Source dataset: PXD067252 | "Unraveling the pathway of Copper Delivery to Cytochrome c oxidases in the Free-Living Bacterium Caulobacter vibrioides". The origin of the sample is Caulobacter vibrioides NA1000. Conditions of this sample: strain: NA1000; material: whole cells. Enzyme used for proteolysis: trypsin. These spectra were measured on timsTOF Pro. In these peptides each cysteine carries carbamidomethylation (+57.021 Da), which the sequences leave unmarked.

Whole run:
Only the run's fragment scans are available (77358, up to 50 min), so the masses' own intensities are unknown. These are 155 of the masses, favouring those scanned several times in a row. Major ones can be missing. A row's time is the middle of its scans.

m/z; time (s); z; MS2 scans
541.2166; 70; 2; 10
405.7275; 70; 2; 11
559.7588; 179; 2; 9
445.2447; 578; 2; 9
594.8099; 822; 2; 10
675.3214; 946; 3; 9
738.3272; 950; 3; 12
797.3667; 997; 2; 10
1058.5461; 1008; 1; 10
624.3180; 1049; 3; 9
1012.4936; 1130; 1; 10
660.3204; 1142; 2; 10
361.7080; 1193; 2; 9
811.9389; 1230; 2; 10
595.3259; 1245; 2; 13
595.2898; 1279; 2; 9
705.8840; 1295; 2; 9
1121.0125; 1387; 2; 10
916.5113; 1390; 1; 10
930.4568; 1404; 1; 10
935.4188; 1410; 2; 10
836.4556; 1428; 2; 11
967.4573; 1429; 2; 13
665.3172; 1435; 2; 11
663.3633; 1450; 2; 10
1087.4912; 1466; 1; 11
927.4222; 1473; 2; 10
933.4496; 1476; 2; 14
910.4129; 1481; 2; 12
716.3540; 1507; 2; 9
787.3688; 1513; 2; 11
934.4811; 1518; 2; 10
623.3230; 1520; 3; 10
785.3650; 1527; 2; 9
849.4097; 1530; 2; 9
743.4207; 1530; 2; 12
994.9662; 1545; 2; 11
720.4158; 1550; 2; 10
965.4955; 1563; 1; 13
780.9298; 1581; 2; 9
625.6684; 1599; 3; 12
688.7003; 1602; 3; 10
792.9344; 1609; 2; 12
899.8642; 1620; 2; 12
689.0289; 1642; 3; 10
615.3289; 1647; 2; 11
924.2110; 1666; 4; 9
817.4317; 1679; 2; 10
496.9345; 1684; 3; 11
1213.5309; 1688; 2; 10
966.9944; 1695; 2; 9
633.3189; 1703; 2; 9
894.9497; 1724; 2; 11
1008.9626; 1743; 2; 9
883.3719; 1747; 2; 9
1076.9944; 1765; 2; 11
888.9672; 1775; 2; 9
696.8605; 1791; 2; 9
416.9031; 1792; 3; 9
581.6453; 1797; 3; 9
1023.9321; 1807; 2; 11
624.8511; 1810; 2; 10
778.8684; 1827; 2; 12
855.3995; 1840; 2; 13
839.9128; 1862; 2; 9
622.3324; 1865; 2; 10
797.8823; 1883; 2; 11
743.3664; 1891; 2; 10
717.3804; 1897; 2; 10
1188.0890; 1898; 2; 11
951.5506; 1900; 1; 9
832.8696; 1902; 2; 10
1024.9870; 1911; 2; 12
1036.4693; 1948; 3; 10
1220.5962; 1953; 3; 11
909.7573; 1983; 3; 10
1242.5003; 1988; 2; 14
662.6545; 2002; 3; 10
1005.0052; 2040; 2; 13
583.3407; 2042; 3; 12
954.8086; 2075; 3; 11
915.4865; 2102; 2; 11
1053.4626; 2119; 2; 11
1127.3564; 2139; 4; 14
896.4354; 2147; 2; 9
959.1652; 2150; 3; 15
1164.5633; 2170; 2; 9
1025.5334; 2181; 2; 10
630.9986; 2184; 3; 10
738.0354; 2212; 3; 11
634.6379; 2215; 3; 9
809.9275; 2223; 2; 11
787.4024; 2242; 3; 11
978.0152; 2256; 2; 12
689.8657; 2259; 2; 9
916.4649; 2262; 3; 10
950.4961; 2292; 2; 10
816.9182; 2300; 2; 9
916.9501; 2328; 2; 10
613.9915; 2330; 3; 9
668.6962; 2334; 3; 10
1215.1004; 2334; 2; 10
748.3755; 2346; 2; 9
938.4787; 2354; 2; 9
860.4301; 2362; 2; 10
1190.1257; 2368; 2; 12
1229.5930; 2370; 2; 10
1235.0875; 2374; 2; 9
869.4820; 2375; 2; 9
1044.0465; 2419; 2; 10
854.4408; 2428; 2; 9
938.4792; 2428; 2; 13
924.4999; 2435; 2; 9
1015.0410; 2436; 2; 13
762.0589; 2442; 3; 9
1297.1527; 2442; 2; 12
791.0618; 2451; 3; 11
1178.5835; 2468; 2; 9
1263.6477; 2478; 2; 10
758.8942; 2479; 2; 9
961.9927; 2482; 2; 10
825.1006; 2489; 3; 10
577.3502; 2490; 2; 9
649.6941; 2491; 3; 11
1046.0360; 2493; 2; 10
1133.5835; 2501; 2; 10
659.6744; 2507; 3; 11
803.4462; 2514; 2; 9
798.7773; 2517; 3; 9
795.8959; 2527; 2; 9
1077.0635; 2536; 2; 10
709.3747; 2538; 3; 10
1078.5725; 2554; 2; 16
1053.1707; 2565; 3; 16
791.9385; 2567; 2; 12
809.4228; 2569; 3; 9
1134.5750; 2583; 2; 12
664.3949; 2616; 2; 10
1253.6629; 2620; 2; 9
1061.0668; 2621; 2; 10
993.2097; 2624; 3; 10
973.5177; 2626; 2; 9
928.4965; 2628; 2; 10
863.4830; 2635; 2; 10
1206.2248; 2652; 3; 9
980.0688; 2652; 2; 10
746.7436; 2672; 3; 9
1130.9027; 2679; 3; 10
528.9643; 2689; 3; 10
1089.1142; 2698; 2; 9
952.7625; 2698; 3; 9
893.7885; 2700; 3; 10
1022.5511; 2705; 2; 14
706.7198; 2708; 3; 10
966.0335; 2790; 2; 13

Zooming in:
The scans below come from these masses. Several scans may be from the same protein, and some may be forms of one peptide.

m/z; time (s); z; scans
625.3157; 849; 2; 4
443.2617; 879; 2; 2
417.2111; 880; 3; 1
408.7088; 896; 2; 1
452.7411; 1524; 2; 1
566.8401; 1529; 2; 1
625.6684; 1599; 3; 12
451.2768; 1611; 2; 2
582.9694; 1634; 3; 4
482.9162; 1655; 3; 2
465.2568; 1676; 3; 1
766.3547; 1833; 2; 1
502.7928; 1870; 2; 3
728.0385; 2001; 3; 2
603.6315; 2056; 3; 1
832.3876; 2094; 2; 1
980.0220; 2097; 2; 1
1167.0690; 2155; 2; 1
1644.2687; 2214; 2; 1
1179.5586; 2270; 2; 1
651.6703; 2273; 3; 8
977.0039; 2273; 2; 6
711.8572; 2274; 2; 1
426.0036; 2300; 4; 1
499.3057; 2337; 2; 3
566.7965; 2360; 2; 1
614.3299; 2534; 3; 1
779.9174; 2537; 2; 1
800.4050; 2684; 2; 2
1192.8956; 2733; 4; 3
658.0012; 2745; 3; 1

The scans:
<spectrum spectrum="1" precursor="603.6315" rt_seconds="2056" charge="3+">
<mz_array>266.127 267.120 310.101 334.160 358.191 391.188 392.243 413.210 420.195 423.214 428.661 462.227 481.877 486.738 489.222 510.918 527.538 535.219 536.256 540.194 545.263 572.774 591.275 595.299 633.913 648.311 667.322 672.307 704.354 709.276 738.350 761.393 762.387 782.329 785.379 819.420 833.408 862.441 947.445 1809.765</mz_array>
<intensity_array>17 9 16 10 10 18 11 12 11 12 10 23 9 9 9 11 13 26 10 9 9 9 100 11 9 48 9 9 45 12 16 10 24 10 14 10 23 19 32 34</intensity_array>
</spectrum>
Identified fragments: 391.19 = y3 +SER; 462.23 = y4 +A; 591.28 = y5 +E; 704.35 = y6 +I; 833.41 = y7 +E; 947.45 = y8 +N; 266.13 = b2 +HQ; 420.20 = b4 +PG; 535.22 = b5 +D; 648.31 = b6 +I; 761.39 = b7 +L; 862.44 = b8 +T; 572.77 = y10-17^2; 423.21 = b8-17^2
Top hit: HQPGDILTNEIEASER - confident
Protein: GntR-family transcriptional regulator (CCNA_01487, A0A0H3C875)

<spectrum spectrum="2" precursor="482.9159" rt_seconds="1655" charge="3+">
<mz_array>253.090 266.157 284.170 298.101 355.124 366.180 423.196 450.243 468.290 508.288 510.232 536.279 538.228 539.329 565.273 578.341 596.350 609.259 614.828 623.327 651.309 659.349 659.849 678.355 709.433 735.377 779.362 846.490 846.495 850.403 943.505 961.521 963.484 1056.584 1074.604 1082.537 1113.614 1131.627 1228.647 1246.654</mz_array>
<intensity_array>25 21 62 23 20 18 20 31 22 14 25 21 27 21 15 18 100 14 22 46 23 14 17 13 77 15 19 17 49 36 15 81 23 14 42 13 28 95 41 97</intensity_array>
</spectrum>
Identified fragments: 284.17 = y2 +HK; 468.29 = y4 +AI; 539.33 = y5 +A; 596.35 = y6 +G; 709.43 = y7 +L; 846.50 = y8 +H; 961.52 = y9 +D; 1074.60 = y10 +L; 1131.63 = y11 +G; 1246.65 = y12 +D; 659.35 = y13^2 +A; 943.51 = y9-18; 1056.58 = y10-18; 1113.61 = y11-18; 1228.65 = y12-18; 614.83 = y12-18^2; 298.10 = b3-18; 355.12 = b4-18; 253.09 = DH internal; 366.18 = LDH internal; 423.20 = GLDH internal; 659.85 = y13^2 iso1
Top hit: EADGLDHLGAAIHK - confident
Protein: Short chain dehydrogenase (CCNA_01728, A0A0H3C836)

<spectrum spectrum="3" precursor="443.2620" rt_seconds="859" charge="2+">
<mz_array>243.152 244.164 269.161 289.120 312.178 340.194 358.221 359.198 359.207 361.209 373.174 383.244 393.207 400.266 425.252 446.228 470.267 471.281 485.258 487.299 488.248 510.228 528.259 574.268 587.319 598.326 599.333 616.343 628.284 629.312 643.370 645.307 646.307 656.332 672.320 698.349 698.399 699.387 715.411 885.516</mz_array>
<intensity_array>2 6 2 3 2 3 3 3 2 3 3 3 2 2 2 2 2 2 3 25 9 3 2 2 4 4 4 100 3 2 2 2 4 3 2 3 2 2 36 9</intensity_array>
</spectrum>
Identified fragments: 244.16 = y2 +PK; 400.27 = y3 +R; 487.30 = y4 +S; 616.34 = y5 +E; 715.41 = y6 +V; 383.24 = y3-17; 470.27 = y4-17; 598.33 = y5-18; 885.52 = p
Top hit: GLVESRPK - confident
Protein: GntR-family transcriptional regulator (CCNA_01487, A0A0H3C875)

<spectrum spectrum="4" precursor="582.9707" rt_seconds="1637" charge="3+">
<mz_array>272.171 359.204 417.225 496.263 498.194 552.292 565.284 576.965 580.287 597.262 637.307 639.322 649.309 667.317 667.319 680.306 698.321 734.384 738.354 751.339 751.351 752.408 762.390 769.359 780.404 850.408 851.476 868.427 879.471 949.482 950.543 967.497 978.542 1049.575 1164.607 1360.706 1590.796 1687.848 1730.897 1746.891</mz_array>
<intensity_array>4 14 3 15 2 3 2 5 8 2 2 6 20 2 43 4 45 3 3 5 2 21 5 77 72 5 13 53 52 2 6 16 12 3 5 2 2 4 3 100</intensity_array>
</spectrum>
Identified fragments: 272.17 = y2 +PR; 359.20 = y3 +S; 496.26 = y4 +H; 698.32 = y6 +DS; 769.36 = y7 +A; 868.43 = y8 +V; 967.50 = y9 +V; 1590.80 = y14; 417.23 = b3 +RPY; 580.29 = b4 +Y; 667.32 = b5 +S; 780.40 = b6 +I; 879.47 = b7 +V; 978.54 = b8 +V; 1049.58 = b9 +A; 1164.61 = b10 +D; 565.28 = y5-18; 680.31 = y6-18; 751.35 = y7-18; 949.48 = y9-18; 649.31 = b5-18; 762.39 = b6-18; 552.29 = a4; 639.32 = a5; 752.41 = a6; 851.48 = a7; 950.54 = a8; 576.97 = p-18^3; 1746.89 = p
Top hit: RPYYSIVVADSHSPR - confident
Protein: Small ribosomal subunit protein bS16 (rpsP, B8GVS9)

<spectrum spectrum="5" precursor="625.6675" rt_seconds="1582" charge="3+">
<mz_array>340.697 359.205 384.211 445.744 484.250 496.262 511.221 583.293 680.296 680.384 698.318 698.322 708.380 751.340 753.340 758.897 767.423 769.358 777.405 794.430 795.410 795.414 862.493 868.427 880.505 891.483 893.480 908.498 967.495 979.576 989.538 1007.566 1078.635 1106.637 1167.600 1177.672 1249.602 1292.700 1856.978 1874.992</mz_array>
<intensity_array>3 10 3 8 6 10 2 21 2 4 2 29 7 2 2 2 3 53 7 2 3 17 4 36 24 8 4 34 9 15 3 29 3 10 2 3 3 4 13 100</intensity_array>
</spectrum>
Against scan 4, this peptide measures about 128.09 Da heavier. Recurring here: that scan's y3, y4, y6, y7, y8 and y9. Shifted by that mass: that scan's b4 to 708.38 (b5 here), b5 to 795.41 (b6 here), b6 to 908.50 (b7 here), b7 to 1007.57 (b8 here), b8 to 1106.64 (b9 here).
Identified fragments: 359.21 = y3 +SPR; 496.26 = y4 +H; 583.29 = y5 +S; 698.32 = y6 +D; 769.36 = y7 +A; 868.43 = y8 +V; 967.50 = y9 +V; 484.25 = y9^2; 1167.60 = y11 +SI; 708.38 = b5; 795.41 = b6 +S; 908.50 = b7 +I; 1007.57 = b8 +V; 1106.64 = b9 +V; 1177.67 = b10 +A; 1292.70 = b11 +D; 758.90 = b13^2 +SH; 751.34 = y7-18; 777.41 = b6-18; 445.74 = b7-18^2; 680.38 = a5; 767.42 = a6; 880.51 = a7; 979.58 = a8; 1078.64 = a9; 1874.99 = p; 511.22 = PYYS internal
Top hit: KRPYYSIVVADSHSPR - confident
Protein: Small ribosomal subunit protein bS16 (rpsP, B8GVS9)

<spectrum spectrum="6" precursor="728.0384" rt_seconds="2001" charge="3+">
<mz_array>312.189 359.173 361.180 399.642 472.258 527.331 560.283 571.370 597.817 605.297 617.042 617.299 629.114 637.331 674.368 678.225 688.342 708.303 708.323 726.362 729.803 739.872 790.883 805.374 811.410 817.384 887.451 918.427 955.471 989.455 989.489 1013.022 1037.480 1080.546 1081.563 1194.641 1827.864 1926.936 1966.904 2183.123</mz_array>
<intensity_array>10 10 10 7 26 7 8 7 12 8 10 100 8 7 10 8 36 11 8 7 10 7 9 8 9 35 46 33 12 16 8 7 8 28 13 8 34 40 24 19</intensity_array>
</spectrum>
Identified fragments: 361.18 = y3 +ADR; 560.28 = y5 +QA; 617.30 = y6 +G; 688.34 = y7 +A; 817.38 = y8 +E; 918.43 = y9 +T; 989.46 = y10 +A; 1827.86 = y17; 1926.94 = y18 +V; 1080.55 = b10; 726.36 = y14-18^2; 790.88 = y15-17^2; 955.47 = y18-17^2; 674.37 = b13-18^2; 359.17 = VMQ internal
Top hit: AALVVMQHETLATEAGQAADR - confident
Protein: GntR-family transcriptional regulator (CCNA_01487, A0A0H3C875)

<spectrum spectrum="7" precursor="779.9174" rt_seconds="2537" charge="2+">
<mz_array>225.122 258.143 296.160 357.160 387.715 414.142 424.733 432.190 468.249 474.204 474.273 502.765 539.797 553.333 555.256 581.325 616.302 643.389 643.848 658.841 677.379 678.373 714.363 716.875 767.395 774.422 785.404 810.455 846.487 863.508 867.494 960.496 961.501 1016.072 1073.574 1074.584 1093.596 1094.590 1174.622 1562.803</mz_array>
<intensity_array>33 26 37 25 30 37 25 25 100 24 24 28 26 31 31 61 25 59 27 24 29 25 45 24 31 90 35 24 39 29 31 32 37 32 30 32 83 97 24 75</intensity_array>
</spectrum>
Identified fragments: 643.39 = y7; 774.42 = y8 +M; 387.72 = y8^2; 960.50 = y10 +DA; 1073.57 = y11 +L; 1174.62 = y12 +T; 658.84 = y14^2 +AA; 714.36 = b7; 785.40 = b8 +A; 225.12 = b2-18; 296.16 = b3-18; 468.25 = b5-18; 581.33 = b6-18; 767.40 = b8-18; 961.50 = y10 iso1; 1074.58 = y11 iso1
Top hit: ELAATLDAMAGGIVAR - probable
Protein: histidine kinase (phyK, A0A0H3CDH4)

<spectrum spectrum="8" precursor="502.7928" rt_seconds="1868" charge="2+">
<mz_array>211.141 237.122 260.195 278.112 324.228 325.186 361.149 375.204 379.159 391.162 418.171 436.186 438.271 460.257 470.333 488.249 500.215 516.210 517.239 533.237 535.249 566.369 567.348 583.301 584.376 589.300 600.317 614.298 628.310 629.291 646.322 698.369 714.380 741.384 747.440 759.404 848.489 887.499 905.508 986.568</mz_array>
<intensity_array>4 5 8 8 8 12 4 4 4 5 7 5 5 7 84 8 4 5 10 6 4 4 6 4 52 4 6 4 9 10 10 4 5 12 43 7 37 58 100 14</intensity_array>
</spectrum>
Identified fragments: 260.20 = y2 +LK; 470.33 = y4 +PL; 584.38 = y5 +N; 747.44 = y6 +Y; 848.49 = y7 +T; 905.51 = y8 +G; 535.25 = b5; 567.35 = y5-17; 887.50 = y8-18; 517.24 = b5-18; 614.30 = b6-18; 278.11 = YN internal; 324.23 = PLL internal; 325.19 = NPL internal; 361.15 = TYN-18 internal; 379.16 = TYN internal; 438.27 = NPLL internal; 488.25 = YNPL internal
Top hit: VGTYNPLLK - confident
Protein: Small ribosomal subunit protein bS16 (rpsP, B8GVS9)

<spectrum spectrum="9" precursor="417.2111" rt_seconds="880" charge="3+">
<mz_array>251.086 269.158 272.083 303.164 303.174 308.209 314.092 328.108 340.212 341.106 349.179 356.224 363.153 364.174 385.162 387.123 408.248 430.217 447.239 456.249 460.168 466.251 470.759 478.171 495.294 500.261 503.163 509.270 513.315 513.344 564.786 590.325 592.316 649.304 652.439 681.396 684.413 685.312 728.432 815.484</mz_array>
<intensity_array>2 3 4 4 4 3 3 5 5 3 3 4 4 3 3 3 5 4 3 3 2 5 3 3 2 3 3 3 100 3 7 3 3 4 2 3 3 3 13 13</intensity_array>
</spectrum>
Identified fragments: 303.17 = y3 +AGR; 513.32 = y5 +PL; 728.43 = y7 +SK; 815.48 = y8 +S; 408.25 = y8^2; 509.27 = y10^2 +SD; 500.26 = y10-18^2; 303.16 = SSK internal
Top hit: MTSDSSKPLAGR - probable
Protein: Short chain dehydrogenase (CCNA_01728, A0A0H3C836)

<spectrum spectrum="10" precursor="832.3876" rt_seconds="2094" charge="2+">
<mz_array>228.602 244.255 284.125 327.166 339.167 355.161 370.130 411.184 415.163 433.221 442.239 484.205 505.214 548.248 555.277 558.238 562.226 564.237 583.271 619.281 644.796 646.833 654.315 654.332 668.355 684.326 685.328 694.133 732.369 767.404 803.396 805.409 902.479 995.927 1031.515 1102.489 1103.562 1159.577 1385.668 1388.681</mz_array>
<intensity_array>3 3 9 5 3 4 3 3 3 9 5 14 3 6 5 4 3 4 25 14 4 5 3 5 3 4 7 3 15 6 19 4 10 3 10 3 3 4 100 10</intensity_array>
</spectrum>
Identified fragments: 433.22 = y4; 548.25 = y5 +D; 619.28 = y6 +A; 732.37 = y7 +L; 803.40 = y8 +A; 902.48 = y9 +V; 1031.52 = y10 +E; 1159.58 = y12 +GA; 1385.67 = y14 +PE; 505.21 = b4; 562.23 = b5 +G; 684.33 = y14-18^2; 284.13 = PEG internal; 355.16 = PEGA internal; 484.21 = PEGAE internal
Top hit: FMPEGAEVALADSNGR - confident
Protein: histidine kinase (phyK, A0A0H3CDH4)

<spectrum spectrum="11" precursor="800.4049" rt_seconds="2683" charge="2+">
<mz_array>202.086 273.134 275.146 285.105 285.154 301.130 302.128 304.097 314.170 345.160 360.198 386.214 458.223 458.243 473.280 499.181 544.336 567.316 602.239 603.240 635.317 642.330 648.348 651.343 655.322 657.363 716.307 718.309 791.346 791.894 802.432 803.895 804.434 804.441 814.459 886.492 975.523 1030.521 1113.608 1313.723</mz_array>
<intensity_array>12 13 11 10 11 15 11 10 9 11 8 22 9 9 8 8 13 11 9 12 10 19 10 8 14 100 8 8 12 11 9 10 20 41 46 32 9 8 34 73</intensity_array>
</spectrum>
Identified fragments: 360.20 = y3 +ANR; 473.28 = y4 +L; 814.46 = y8; 1113.61 = y11 +DLA; 301.13 = b2 +NW; 602.24 = b4 +WD; 273.13 = a2; 791.89 = p-17^2
Top hit: NWWDLAGVNALANR - probable
Protein: Creatinine amidohydrolase family protein (CCNA_03693, A0A0H3CFN8)
Probably co-isolated: WTPLEAVGVYVPGGR, charge 2, m/z 800.93; its peaks: 386.21 = y4; 648.35 = y6; 804.44 = y8; 1313.72 = y13

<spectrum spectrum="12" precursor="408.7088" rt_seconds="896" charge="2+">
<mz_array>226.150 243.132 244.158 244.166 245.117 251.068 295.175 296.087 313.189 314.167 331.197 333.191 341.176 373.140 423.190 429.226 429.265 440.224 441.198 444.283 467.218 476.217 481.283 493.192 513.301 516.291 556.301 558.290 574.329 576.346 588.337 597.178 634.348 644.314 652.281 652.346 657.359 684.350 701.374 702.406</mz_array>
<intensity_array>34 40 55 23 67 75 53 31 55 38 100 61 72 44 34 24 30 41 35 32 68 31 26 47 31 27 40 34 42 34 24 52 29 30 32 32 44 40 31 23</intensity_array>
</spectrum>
Identified fragments: 244.17 = y2 +PK; 331.20 = y3 +S; 444.28 = y4 +L; 701.37 = y6 +QE; 373.14 = b3 +DQE; 313.19 = y3-18; 314.17 = y3-17; 556.30 = y5-17; 684.35 = y6-17; 652.28 = b6-18
Top hit: DQELSPK - probable
Protein: AcrR-family transcriptional regulator (CCNA_01235, A0A0H3C6V4)

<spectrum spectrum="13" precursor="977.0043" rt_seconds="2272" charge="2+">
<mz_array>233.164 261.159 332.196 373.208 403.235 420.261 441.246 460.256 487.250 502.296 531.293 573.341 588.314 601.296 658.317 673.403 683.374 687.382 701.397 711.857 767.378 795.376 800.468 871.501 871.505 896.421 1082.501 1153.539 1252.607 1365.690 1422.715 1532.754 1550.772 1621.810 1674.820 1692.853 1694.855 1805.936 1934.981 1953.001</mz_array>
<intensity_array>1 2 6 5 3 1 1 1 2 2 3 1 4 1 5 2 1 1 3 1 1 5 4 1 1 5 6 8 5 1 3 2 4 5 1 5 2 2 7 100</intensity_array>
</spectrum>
Identified fragments: 373.21 = y3 +PEK; 487.25 = y4 +N; 601.30 = y5 +N; 658.32 = y6 +G; 795.38 = y7 +H; 896.42 = y8 +T; 1082.50 = y9 +W; 1153.54 = y10 +A; 1252.61 = y11 +V; 1365.69 = y12 +L; 1422.72 = y13 +G; 711.86 = y13^2; 1550.77 = y14 +Q; 1621.81 = y15 +A; 1692.85 = y16 +A; 1805.94 = y17 +L; 261.16 = b2 +FL; 332.20 = b3 +A; 403.24 = b4 +A; 531.29 = b5 +Q; 588.31 = b6 +G; 701.40 = b7 +L; 800.47 = b8 +V; 871.51 = b9 +A; 1532.75 = y14-18; 767.38 = y14-17^2; 233.16 = a2; 673.40 = a7; 1953.00 = p
Top hit: FLAAQGLVAWTHGNNPEK - confident
Protein: Small ribosomal subunit protein bS16 (rpsP, B8GVS9)

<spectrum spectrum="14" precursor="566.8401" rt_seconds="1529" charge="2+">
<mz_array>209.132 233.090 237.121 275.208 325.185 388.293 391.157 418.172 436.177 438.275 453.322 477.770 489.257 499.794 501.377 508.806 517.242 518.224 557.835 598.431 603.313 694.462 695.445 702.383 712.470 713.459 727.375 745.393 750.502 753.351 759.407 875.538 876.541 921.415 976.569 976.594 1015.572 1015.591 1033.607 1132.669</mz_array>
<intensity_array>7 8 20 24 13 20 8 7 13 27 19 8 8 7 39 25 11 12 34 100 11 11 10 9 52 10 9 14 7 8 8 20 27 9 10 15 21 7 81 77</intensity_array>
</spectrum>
Against scan 8, the neutral mass is about 128.09 Da heavier. Moved by the same mass: scan 8's y2 to 388.29 (y3 here), y4 to 598.43 (y5 here), y5 to 712.47 (y6 here), y6 to 875.54 (y7 here), y7 to 976.59 (y8 here).
Identified fragments: 275.21 = y2 +KK; 388.29 = y3 +L; 501.38 = y4 +L; 598.43 = y5 +P; 712.47 = y6 +N; 875.54 = y7 +Y; 438.28 = y7^2; 976.59 = y8 +T; 1033.61 = y9 +G; 745.39 = b7; 695.45 = y6-17; 1015.59 = y9-18; 517.24 = b5-18; 518.22 = b5-17; 727.38 = b7-18; 557.84 = p-18^2; 1132.67 = p
Top hit: VGTYNPLLKK - confident
Protein: Small ribosomal subunit protein bS16 (rpsP, B8GVS9)

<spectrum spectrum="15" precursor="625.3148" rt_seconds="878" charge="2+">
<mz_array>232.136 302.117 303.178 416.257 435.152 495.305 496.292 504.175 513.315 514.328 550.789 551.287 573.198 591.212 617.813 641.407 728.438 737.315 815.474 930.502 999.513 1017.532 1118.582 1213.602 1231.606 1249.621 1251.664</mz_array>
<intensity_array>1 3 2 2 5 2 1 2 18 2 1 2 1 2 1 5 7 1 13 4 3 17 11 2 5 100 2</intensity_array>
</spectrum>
The same neutral mass as scan 9, at another charge and at about the same time. Recurring here: that scan's y3, y5, y7 and y8.
Identified fragments: 303.18 = y3 +AGR; 416.26 = y4 +L; 513.32 = y5 +P; 641.41 = y6 +K; 728.44 = y7 +S; 815.47 = y8 +S; 930.50 = y9 +D; 1017.53 = y10 +S; 1118.58 = y11 +T; 435.15 = b4; 737.32 = b7 +SSK; 496.29 = y5-17; 999.51 = y10-18; 550.79 = y11-18^2; 551.29 = y11-17^2; 302.12 = b3-18; 504.18 = b5-18; 591.21 = b6-18; 1249.62 = p
Top hit: MTSDSSKPLAGR - confident
Protein: Short chain dehydrogenase (CCNA_01728, A0A0H3C836)

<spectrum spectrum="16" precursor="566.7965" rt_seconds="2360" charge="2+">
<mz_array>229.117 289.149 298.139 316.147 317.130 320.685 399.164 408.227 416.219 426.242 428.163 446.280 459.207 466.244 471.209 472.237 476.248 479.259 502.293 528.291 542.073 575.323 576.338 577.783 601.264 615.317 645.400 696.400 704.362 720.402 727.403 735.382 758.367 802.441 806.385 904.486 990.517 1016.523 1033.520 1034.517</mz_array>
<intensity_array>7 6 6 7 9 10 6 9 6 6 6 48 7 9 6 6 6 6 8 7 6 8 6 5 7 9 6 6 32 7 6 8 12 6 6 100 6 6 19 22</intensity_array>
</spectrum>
Identified fragments: 446.28 = y3 +WLK; 575.32 = y4 +E; 704.36 = y5 +Q(deam); 904.49 = y7 +SI; 1033.52 = y8 +E; 229.12 = b2 +VE; 316.15 = b3 +S; 298.14 = b3-18; 459.21 = ESIQ(deam) internal; 1034.52 = y8 iso1
Top hit: VESIQ(deam)EWLK - confident
Protein: Small ribosomal subunit protein bS16 (rpsP, B8GVS9)

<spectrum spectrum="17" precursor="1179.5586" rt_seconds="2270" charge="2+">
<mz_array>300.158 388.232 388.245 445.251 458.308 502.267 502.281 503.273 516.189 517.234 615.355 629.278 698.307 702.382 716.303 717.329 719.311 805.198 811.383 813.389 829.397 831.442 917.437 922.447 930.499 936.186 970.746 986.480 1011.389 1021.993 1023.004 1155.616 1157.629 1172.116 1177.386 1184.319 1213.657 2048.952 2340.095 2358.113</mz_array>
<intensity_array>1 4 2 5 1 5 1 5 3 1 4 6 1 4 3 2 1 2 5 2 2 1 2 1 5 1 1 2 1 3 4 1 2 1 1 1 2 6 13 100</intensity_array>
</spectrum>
Identified fragments: 388.23 = y4; 445.25 = y5 +G; 502.27 = y6 +G; 615.36 = y7 +L; 702.38 = y8 +S; 831.44 = y9 +E; 930.50 = y10 +V; 1155.62 = y13 +PGA; 986.48 = y21^2; 1021.99 = y22^2 +A; 516.19 = b5; 629.28 = b6 +L; 716.30 = b7 +S; 829.40 = b8 +I; 813.39 = y18-17^2; 698.31 = b7-18; 811.38 = b8-18; 2358.11 = p
Top hit: GEEAELSISDDGPGAVESLGGGVGR - confident
Protein: histidine kinase (phyK, A0A0H3CDH4)

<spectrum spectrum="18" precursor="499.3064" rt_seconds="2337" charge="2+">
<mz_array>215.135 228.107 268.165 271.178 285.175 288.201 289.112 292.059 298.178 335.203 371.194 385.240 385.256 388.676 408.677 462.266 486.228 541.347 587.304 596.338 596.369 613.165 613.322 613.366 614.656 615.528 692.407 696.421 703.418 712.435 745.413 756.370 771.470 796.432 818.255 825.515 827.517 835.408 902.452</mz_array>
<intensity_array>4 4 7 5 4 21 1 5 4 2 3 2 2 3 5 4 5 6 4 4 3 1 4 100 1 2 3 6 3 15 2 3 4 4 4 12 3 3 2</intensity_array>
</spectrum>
Identified fragments: 288.20 = y2 +LR; 613.37 = y5 +PLD; 712.44 = y6 +V; 825.52 = y7 +L; 385.24 = b4; 271.18 = y2-17; 596.34 = y5-17; 298.18 = y5-18^2; 268.17 = b3-18; 692.41 = b7-18
Top hit: ATLVPLDLR - confident
Protein: Short chain dehydrogenase (CCNA_01728, A0A0H3C836)

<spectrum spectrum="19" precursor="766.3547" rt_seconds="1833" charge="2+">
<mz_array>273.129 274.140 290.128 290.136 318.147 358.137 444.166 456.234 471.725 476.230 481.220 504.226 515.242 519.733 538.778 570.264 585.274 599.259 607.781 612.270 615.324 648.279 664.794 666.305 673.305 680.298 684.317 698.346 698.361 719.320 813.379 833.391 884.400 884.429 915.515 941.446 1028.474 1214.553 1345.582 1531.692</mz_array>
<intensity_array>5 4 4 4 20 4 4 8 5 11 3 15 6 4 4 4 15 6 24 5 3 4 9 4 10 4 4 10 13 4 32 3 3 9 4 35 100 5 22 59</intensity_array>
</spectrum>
Identified fragments: 456.23 = y4; 585.27 = y5 +E; 698.36 = y6 +L; 813.38 = y7 +D; 884.43 = y8 +A; 941.45 = y9 +G; 1028.47 = y10 +S; 1214.55 = y11 +W; 607.78 = y11^2; 1345.58 = y12 +M; 673.31 = y12^2; 318.15 = b3 +SVM; 504.23 = b4 +W; 648.28 = b6 +SG; 719.32 = b7 +A; 599.26 = y11-17^2; 664.79 = y12-17^2; 476.23 = a4; 1531.69 = p
Top hit: SVMWSGADLEGHSR - confident
Protein: histidine kinase (phyK, A0A0H3CDH4)

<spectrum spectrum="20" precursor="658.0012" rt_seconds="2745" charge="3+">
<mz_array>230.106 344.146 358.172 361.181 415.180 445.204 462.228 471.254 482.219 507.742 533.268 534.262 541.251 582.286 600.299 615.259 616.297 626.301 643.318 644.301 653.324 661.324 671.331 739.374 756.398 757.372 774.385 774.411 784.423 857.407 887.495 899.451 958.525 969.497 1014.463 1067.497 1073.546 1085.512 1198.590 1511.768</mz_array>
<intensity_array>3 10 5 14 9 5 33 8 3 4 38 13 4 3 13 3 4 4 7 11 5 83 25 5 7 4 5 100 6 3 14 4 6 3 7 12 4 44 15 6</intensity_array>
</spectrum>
Identified fragments: 361.18 = y3 +GER; 462.23 = y4 +T; 533.27 = y5 +A; 661.32 = y6 +Q; 774.41 = y7 +L; 887.50 = y8 +I; 958.53 = y9 +A; 1073.55 = y10 +D; 358.17 = b4; 471.25 = b5 +L; 600.30 = b6 +E; 671.33 = b7 +A; 784.42 = b8 +L; 899.45 = b9 +D; 1014.46 = b10 +D; 1085.51 = b11 +A; 1198.59 = b12 +I; 445.20 = y4-17; 643.32 = y6-18; 644.30 = y6-17; 756.40 = y7-18; 757.37 = y7-17; 582.29 = b6-18; 653.32 = b7-18; 1067.50 = b11-18; 344.15 = LDD internal; 415.18 = ALDD internal
Top hit: TQGALEALDDAILQATGER - confident
Protein: Short chain dehydrogenase (CCNA_01728, A0A0H3C836)

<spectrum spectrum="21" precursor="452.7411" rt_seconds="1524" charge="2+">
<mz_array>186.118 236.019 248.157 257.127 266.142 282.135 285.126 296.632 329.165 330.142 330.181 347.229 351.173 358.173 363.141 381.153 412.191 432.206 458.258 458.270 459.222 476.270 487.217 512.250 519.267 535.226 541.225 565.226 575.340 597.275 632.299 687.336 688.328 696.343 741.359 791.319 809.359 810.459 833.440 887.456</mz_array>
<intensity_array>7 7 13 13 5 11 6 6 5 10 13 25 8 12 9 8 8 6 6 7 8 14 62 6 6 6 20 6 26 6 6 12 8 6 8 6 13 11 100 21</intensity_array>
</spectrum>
Identified fragments: 248.16 = y2 +TK; 347.23 = y3 +V; 833.44 = y8; 487.22 = b5; 541.23 = b6-17; 459.22 = a5
Top hit: ASVNDAVTK - likely
Protein: UrcA family protein (CCNA_00705, A0A0H3C5D5), if the peptide is right

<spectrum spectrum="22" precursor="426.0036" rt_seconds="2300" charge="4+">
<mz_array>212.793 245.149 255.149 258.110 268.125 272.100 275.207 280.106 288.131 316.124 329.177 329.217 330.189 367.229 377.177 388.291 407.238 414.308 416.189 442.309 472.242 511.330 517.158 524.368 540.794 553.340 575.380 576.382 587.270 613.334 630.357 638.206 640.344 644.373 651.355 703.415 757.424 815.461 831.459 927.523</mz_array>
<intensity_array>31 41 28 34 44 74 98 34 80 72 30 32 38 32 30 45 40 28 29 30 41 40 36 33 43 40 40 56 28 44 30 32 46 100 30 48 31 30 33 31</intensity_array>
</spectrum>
Identified fragments: 275.21 = y2 +KK; 388.29 = y3 +L; 703.42 = y5 +EW; 831.46 = y6 +Q; 630.36 = y10^2; 442.31 = b4; 407.24 = y6-18^2; 927.52 = y7-17; 414.31 = a4
Top hit: VTLKVESIQEWLKK - probable
Protein: Small ribosomal subunit protein bS16 (rpsP, B8GVS9)

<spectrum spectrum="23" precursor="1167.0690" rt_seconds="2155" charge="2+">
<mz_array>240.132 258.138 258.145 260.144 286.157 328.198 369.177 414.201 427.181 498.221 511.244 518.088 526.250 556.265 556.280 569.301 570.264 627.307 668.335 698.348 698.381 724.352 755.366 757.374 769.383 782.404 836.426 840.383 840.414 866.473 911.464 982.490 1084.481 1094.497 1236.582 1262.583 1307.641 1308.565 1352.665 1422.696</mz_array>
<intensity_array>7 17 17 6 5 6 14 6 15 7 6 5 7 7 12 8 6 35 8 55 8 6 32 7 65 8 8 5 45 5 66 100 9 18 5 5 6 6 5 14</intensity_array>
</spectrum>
Identified fragments: 258.15 = y3 +PAA; 755.37 = y8; 1084.48 = y11 +EEA; 1422.70 = y15; 414.20 = b5; 556.28 = b7 +AA; 627.31 = b8 +A; 698.35 = b9 +A; 769.38 = b10 +A; 840.41 = b11 +A; 911.46 = b12 +A; 982.49 = b13 +A; 1236.58 = y13-18; 369.18 = EAPA internal; 427.18 = EEAP internal; 498.22 = PAEEA internal; 526.25 = PAVEE internal
Top hit: AAAAEAAAAAAAAPAVEEAPAEEAPAA - probable
Protein: Small ribosomal subunit protein bS16 (rpsP, B8GVS9)

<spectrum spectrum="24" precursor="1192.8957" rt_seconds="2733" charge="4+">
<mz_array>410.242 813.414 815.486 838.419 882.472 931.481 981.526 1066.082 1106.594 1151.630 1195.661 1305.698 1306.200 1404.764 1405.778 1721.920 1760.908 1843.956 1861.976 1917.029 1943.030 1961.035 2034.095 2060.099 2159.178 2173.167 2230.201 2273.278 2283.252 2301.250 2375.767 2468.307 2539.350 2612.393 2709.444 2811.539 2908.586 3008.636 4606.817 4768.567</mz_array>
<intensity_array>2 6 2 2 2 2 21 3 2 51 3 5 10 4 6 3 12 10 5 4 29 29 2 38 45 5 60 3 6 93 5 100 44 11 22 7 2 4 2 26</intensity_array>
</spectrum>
Identified fragments: no ion series assigned
Top hit: none found

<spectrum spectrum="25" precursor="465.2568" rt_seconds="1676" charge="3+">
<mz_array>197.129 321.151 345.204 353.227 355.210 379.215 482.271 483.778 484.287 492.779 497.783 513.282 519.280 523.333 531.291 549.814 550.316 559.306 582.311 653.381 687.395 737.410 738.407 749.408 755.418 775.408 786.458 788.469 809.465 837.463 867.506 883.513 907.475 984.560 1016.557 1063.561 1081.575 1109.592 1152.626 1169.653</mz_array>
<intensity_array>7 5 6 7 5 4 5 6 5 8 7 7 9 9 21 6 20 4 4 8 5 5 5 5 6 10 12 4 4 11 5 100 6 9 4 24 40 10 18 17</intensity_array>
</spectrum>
Identified fragments: no ion series assigned
Top hit: none found

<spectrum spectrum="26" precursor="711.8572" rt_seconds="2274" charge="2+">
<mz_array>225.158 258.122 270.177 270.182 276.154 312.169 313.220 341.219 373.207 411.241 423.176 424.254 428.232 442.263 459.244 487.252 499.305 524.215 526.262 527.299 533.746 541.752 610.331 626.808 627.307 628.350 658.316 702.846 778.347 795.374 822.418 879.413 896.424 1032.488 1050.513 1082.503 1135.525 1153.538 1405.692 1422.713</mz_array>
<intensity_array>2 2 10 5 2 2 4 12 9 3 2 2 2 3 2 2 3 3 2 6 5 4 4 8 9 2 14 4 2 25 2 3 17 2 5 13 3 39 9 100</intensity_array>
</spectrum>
Compared with scan 13, this peptide measures about 530.29 Da lighter. The peaks in common include scan 13's y3, y4, y6, y7, y8, y9 and y10. Moved by the same mass: that scan's b9 to 341.22 (b4 here).
Identified fragments: 276.15 = y2 +EK; 373.21 = y3 +P; 487.25 = y4 +N; 658.32 = y6 +GN; 795.37 = y7 +H; 896.42 = y8 +T; 1082.50 = y9 +W; 541.75 = y9^2; 1153.54 = y10 +A; 626.81 = y11^2 +V; 270.18 = b3 +GLV; 341.22 = b4 +A; 527.30 = b5 +W; 628.35 = b6 +T; 822.42 = b8 +HG; 1050.51 = b10 +NN; 778.35 = y7-17; 1135.53 = y10-18; 610.33 = b6-18; 499.31 = a5; 1422.71 = p; 258.12 = AW internal; 423.18 = HGNN internal; 627.31 = y11^2 iso1
Top hit: GLVAWTHGNNPEK - confident
Protein: Small ribosomal subunit protein bS16 (rpsP, B8GVS9)

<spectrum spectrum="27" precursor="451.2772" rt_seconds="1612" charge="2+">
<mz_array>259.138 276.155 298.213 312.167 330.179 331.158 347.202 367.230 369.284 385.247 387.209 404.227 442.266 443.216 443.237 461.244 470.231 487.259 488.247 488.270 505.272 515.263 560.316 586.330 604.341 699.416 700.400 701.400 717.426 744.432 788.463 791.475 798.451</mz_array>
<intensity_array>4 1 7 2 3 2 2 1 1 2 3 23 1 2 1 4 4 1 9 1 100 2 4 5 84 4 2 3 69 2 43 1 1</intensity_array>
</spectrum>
Identified fragments: 347.20 = y3 +ATR; 404.23 = y4 +G; 505.27 = y5 +T; 604.34 = y6 +V; 717.43 = y7 +L; 788.46 = y8 +A; 298.21 = b3 +IAL; 259.14 = y2-17; 330.18 = y3-17; 487.26 = y5-18; 488.25 = y5-17; 586.33 = y6-18; 699.42 = y7-18; 700.40 = y7-17; 331.16 = TGAT internal; 385.25 = ALVT internal
Top hit: IALVTGATR - confident
Protein: Short chain dehydrogenase (CCNA_01728, A0A0H3C836)

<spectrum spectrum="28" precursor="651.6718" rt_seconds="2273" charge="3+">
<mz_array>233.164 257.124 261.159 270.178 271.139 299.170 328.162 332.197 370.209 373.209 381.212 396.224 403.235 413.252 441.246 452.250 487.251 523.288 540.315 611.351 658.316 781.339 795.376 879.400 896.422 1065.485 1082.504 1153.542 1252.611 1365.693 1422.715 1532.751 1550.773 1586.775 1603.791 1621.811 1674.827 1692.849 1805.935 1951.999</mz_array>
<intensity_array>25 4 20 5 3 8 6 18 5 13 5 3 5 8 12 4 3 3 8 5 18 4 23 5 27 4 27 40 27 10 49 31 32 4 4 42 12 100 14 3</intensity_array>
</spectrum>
Same neutral mass as scan 13, at another charge and at about the same time. Recurring here: that scan's y10, y11, y12, y13, y14, y15, y16 and y17.
Identified fragments: 373.21 = y3 +PEK; 487.25 = y4 +N; 658.32 = y6 +GN; 795.38 = y7 +H; 896.42 = y8 +T; 1082.50 = y9 +W; 1153.54 = y10 +A; 1252.61 = y11 +V; 1365.69 = y12 +L; 1422.72 = y13 +G; 1550.77 = y14 +Q; 1621.81 = y15 +A; 1692.85 = y16 +A; 1805.94 = y17 +L; 261.16 = b2 +FL; 332.20 = b3 +A; 403.24 = b4 +A; 879.40 = y8-17; 1065.49 = y9-17; 1532.75 = y14-18; 1603.79 = y15-18; 1674.83 = y16-18; 233.16 = a2; 257.12 = AQG internal; 271.14 = AAQ internal; 299.17 = QGL internal; 328.16 = AAQG internal; 370.21 = AQGL internal
Top hit: FLAAQGLVAWTHGNNPEK - confident
Protein: Small ribosomal subunit protein bS16 (rpsP, B8GVS9)

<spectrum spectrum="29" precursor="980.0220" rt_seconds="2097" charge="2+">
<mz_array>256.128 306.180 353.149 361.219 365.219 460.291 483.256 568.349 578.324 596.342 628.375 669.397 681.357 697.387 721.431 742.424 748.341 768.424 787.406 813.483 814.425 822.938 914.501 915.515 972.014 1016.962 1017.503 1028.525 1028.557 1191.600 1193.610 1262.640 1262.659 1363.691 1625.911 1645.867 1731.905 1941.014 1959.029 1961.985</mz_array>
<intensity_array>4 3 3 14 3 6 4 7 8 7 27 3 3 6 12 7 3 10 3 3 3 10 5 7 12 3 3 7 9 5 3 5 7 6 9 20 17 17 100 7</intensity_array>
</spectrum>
Identified fragments: 361.22 = y3 +VSR; 460.29 = y4 +V; 628.38 = y6 +PA; 742.42 = y7 +N; 914.50 = y9 +TA; 1028.56 = y10 +N; 1191.60 = y11 +Y; 1262.64 = y12 +A; 1363.69 = y13 +T; 822.94 = y16^2 +PAL; 1731.91 = y17 +S; 483.26 = b5; 596.34 = b6 +L; 697.39 = b7 +T; 768.42 = b8 +A; 814.43 = y16-17^2; 578.32 = b6-18; 1028.53 = b10-17; 568.35 = a6; 669.40 = a7; 1959.03 = p; 256.13 = SPA internal
Top hit: LNSPALTAYNTANPAVVSR - confident
Protein: UrcA family protein (CCNA_00705, A0A0H3C5D5)

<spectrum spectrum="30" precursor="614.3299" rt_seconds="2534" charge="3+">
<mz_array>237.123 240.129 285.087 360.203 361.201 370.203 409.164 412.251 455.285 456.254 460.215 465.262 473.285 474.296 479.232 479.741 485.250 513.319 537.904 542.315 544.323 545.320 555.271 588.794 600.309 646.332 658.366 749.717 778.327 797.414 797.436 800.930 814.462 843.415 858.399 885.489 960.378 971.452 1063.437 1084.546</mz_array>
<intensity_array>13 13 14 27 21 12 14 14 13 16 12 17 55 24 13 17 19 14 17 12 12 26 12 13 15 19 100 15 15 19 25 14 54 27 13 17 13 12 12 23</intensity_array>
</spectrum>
Against scan 11, this peptide measures about 241.17 Da heavier. Shared peaks include that scan's y3, y4 and y8. Shifted by that mass: that scan's b2 to 542.32 (b4 here), b4 to 843.42 (b6 here).
Identified fragments: 360.20 = y3 +ANR; 473.29 = y4 +L; 544.32 = y5 +A; 658.37 = y6 +N; 814.46 = y8 +GV; 885.49 = y9 +A; 542.32 = b4; 843.42 = b6 +WD; 1084.55 = b9 +LAG; 456.25 = y4-17; 797.44 = y8-17
Top hit: LKNWWDLAGVNALANR - confident
Protein: Creatinine amidohydrolase family protein (CCNA_03693, A0A0H3CFN8)

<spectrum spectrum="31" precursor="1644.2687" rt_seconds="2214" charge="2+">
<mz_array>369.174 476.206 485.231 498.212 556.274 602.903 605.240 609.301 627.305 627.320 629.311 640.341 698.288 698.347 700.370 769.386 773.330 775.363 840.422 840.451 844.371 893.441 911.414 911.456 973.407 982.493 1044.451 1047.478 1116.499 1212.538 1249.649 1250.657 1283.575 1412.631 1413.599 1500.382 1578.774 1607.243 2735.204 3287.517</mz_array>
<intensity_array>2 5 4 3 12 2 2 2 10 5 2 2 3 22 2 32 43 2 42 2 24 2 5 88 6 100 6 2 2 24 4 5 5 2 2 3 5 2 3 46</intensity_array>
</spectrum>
Relative to scan 23, this peptide measures about 954.40 Da heavier. Recurring here: scan 23's b7, b8, b9, b10, b11, b12 and b13. Moved by the same mass: scan 23's y3 to 1212.54 (y13 here).
Identified fragments: 476.21 = y5; 605.24 = y6 +E; 773.33 = y8 +PA; 844.37 = y9 +A; 973.41 = y10 +E; 1044.45 = y11 +A; 1212.54 = y13 +PA; 1283.58 = y14 +A; 1412.63 = y15 +E; 485.23 = b6; 556.27 = b7 +A; 627.31 = b8 +A; 698.35 = b9 +A; 769.39 = b10 +A; 840.42 = b11 +A; 911.46 = b12 +A; 982.49 = b13 +A; 1249.65 = b16 +PAV; 1578.77 = b19 +EEA; 609.30 = b8-18; 893.44 = b12-18; 3287.52 = p; 369.17 = EAPA internal; 1250.66 = b16 iso1
Top hit: AAAAEAAAAAAAAPAVEEAPAEEAPAAEAPAEEAAEG - confident
Protein: Small ribosomal subunit protein bS16 (rpsP, B8GVS9)

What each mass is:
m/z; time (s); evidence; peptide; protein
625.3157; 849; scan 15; MTSDSSKPLAGR; Short chain dehydrogenase (A0A0H3C836)
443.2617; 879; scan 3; GLVESRPK; GntR-family transcriptional regulator (A0A0H3C875)
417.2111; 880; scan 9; MTSDSSKPLAGR; Short chain dehydrogenase (A0A0H3C836)
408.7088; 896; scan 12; DQELSPK; AcrR-family transcriptional regulator (A0A0H3C6V4)
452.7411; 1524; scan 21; ASVNDAVTK (uncertain); UrcA family protein (A0A0H3C5D5), if the peptide is right
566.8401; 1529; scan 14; VGTYNPLLKK; rpsP
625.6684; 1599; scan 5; KRPYYSIVVADSHSPR; rpsP
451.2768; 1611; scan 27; IALVTGATR; Short chain dehydrogenase (A0A0H3C836)
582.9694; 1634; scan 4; RPYYSIVVADSHSPR; rpsP
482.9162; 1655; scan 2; EADGLDHLGAAIHK; Short chain dehydrogenase (A0A0H3C836)
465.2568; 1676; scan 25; not assigned; -
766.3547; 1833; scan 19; SVMWSGADLEGHSR; phyK
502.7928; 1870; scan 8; VGTYNPLLK; rpsP
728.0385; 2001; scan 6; AALVVMQHETLATEAGQAADR; GntR-family transcriptional regulator (A0A0H3C875)
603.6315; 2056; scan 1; HQPGDILTNEIEASER; GntR-family transcriptional regulator (A0A0H3C875)
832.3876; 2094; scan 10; FMPEGAEVALADSNGR; phyK
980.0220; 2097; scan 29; LNSPALTAYNTANPAVVSR; UrcA family protein (A0A0H3C5D5)
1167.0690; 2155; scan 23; AAAAEAAAAAAAAPAVEEAPAEEAPAA; rpsP
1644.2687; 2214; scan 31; AAAAEAAAAAAAAPAVEEAPAEEAPAAEAPAEEAAEG; rpsP
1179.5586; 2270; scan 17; GEEAELSISDDGPGAVESLGGGVGR; phyK
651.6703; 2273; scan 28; FLAAQGLVAWTHGNNPEK; rpsP
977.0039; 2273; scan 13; FLAAQGLVAWTHGNNPEK; rpsP
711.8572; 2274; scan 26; GLVAWTHGNNPEK; rpsP
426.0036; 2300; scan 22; VTLKVESIQEWLKK; rpsP
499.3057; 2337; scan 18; ATLVPLDLR; Short chain dehydrogenase (A0A0H3C836)
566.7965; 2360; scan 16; VESIQ(deam)EWLK; rpsP
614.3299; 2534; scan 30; LKNWWDLAGVNALANR; Creatinine amidohydrolase family protein (A0A0H3CFN8)
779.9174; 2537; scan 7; ELAATLDAMAGGIVAR; phyK
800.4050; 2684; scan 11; NWWDLAGVNALANR; Creatinine amidohydrolase family protein (A0A0H3CFN8)
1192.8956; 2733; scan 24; not assigned; -
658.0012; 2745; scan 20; TQGALEALDDAILQATGER; Short chain dehydrogenase (A0A0H3C836)

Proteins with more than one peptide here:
- Scans 1, 3 and 6: 3 peptides of GntR-family transcriptional regulator (CCNA_01487, A0A0H3C875). These scans cover residues 40-55, 74-81 and 145-165 of its 248 residues.
- Scans 2, 9, 15, 18, 20 and 27: 5 peptides of Short chain dehydrogenase (CCNA_01728, A0A0H3C836). These scans cover residues 1-21 and 44-85 of its 251 residues.
- Scans 4, 5, 8, 13, 14, 16, 22, 23, 26, 28 and 31: 10 peptides of Small ribosomal subunit protein bS16 (rpsP, B8GVS9). These scans cover residues 13-28, 36-45, 51-64, 75-92 and 129-165 of its 165 residues.
- Scans 7, 10, 17 and 19: 4 peptides of histidine kinase (phyK, A0A0H3CDH4). These scans cover residues 190-205, 231-244, 336-351 and 503-527 of its 567 residues.
- Scans 11 and 30: 2 peptides of Creatinine amidohydrolase family protein (CCNA_03693, A0A0H3CFN8). These scans cover residues 143-158 of its 251 residues.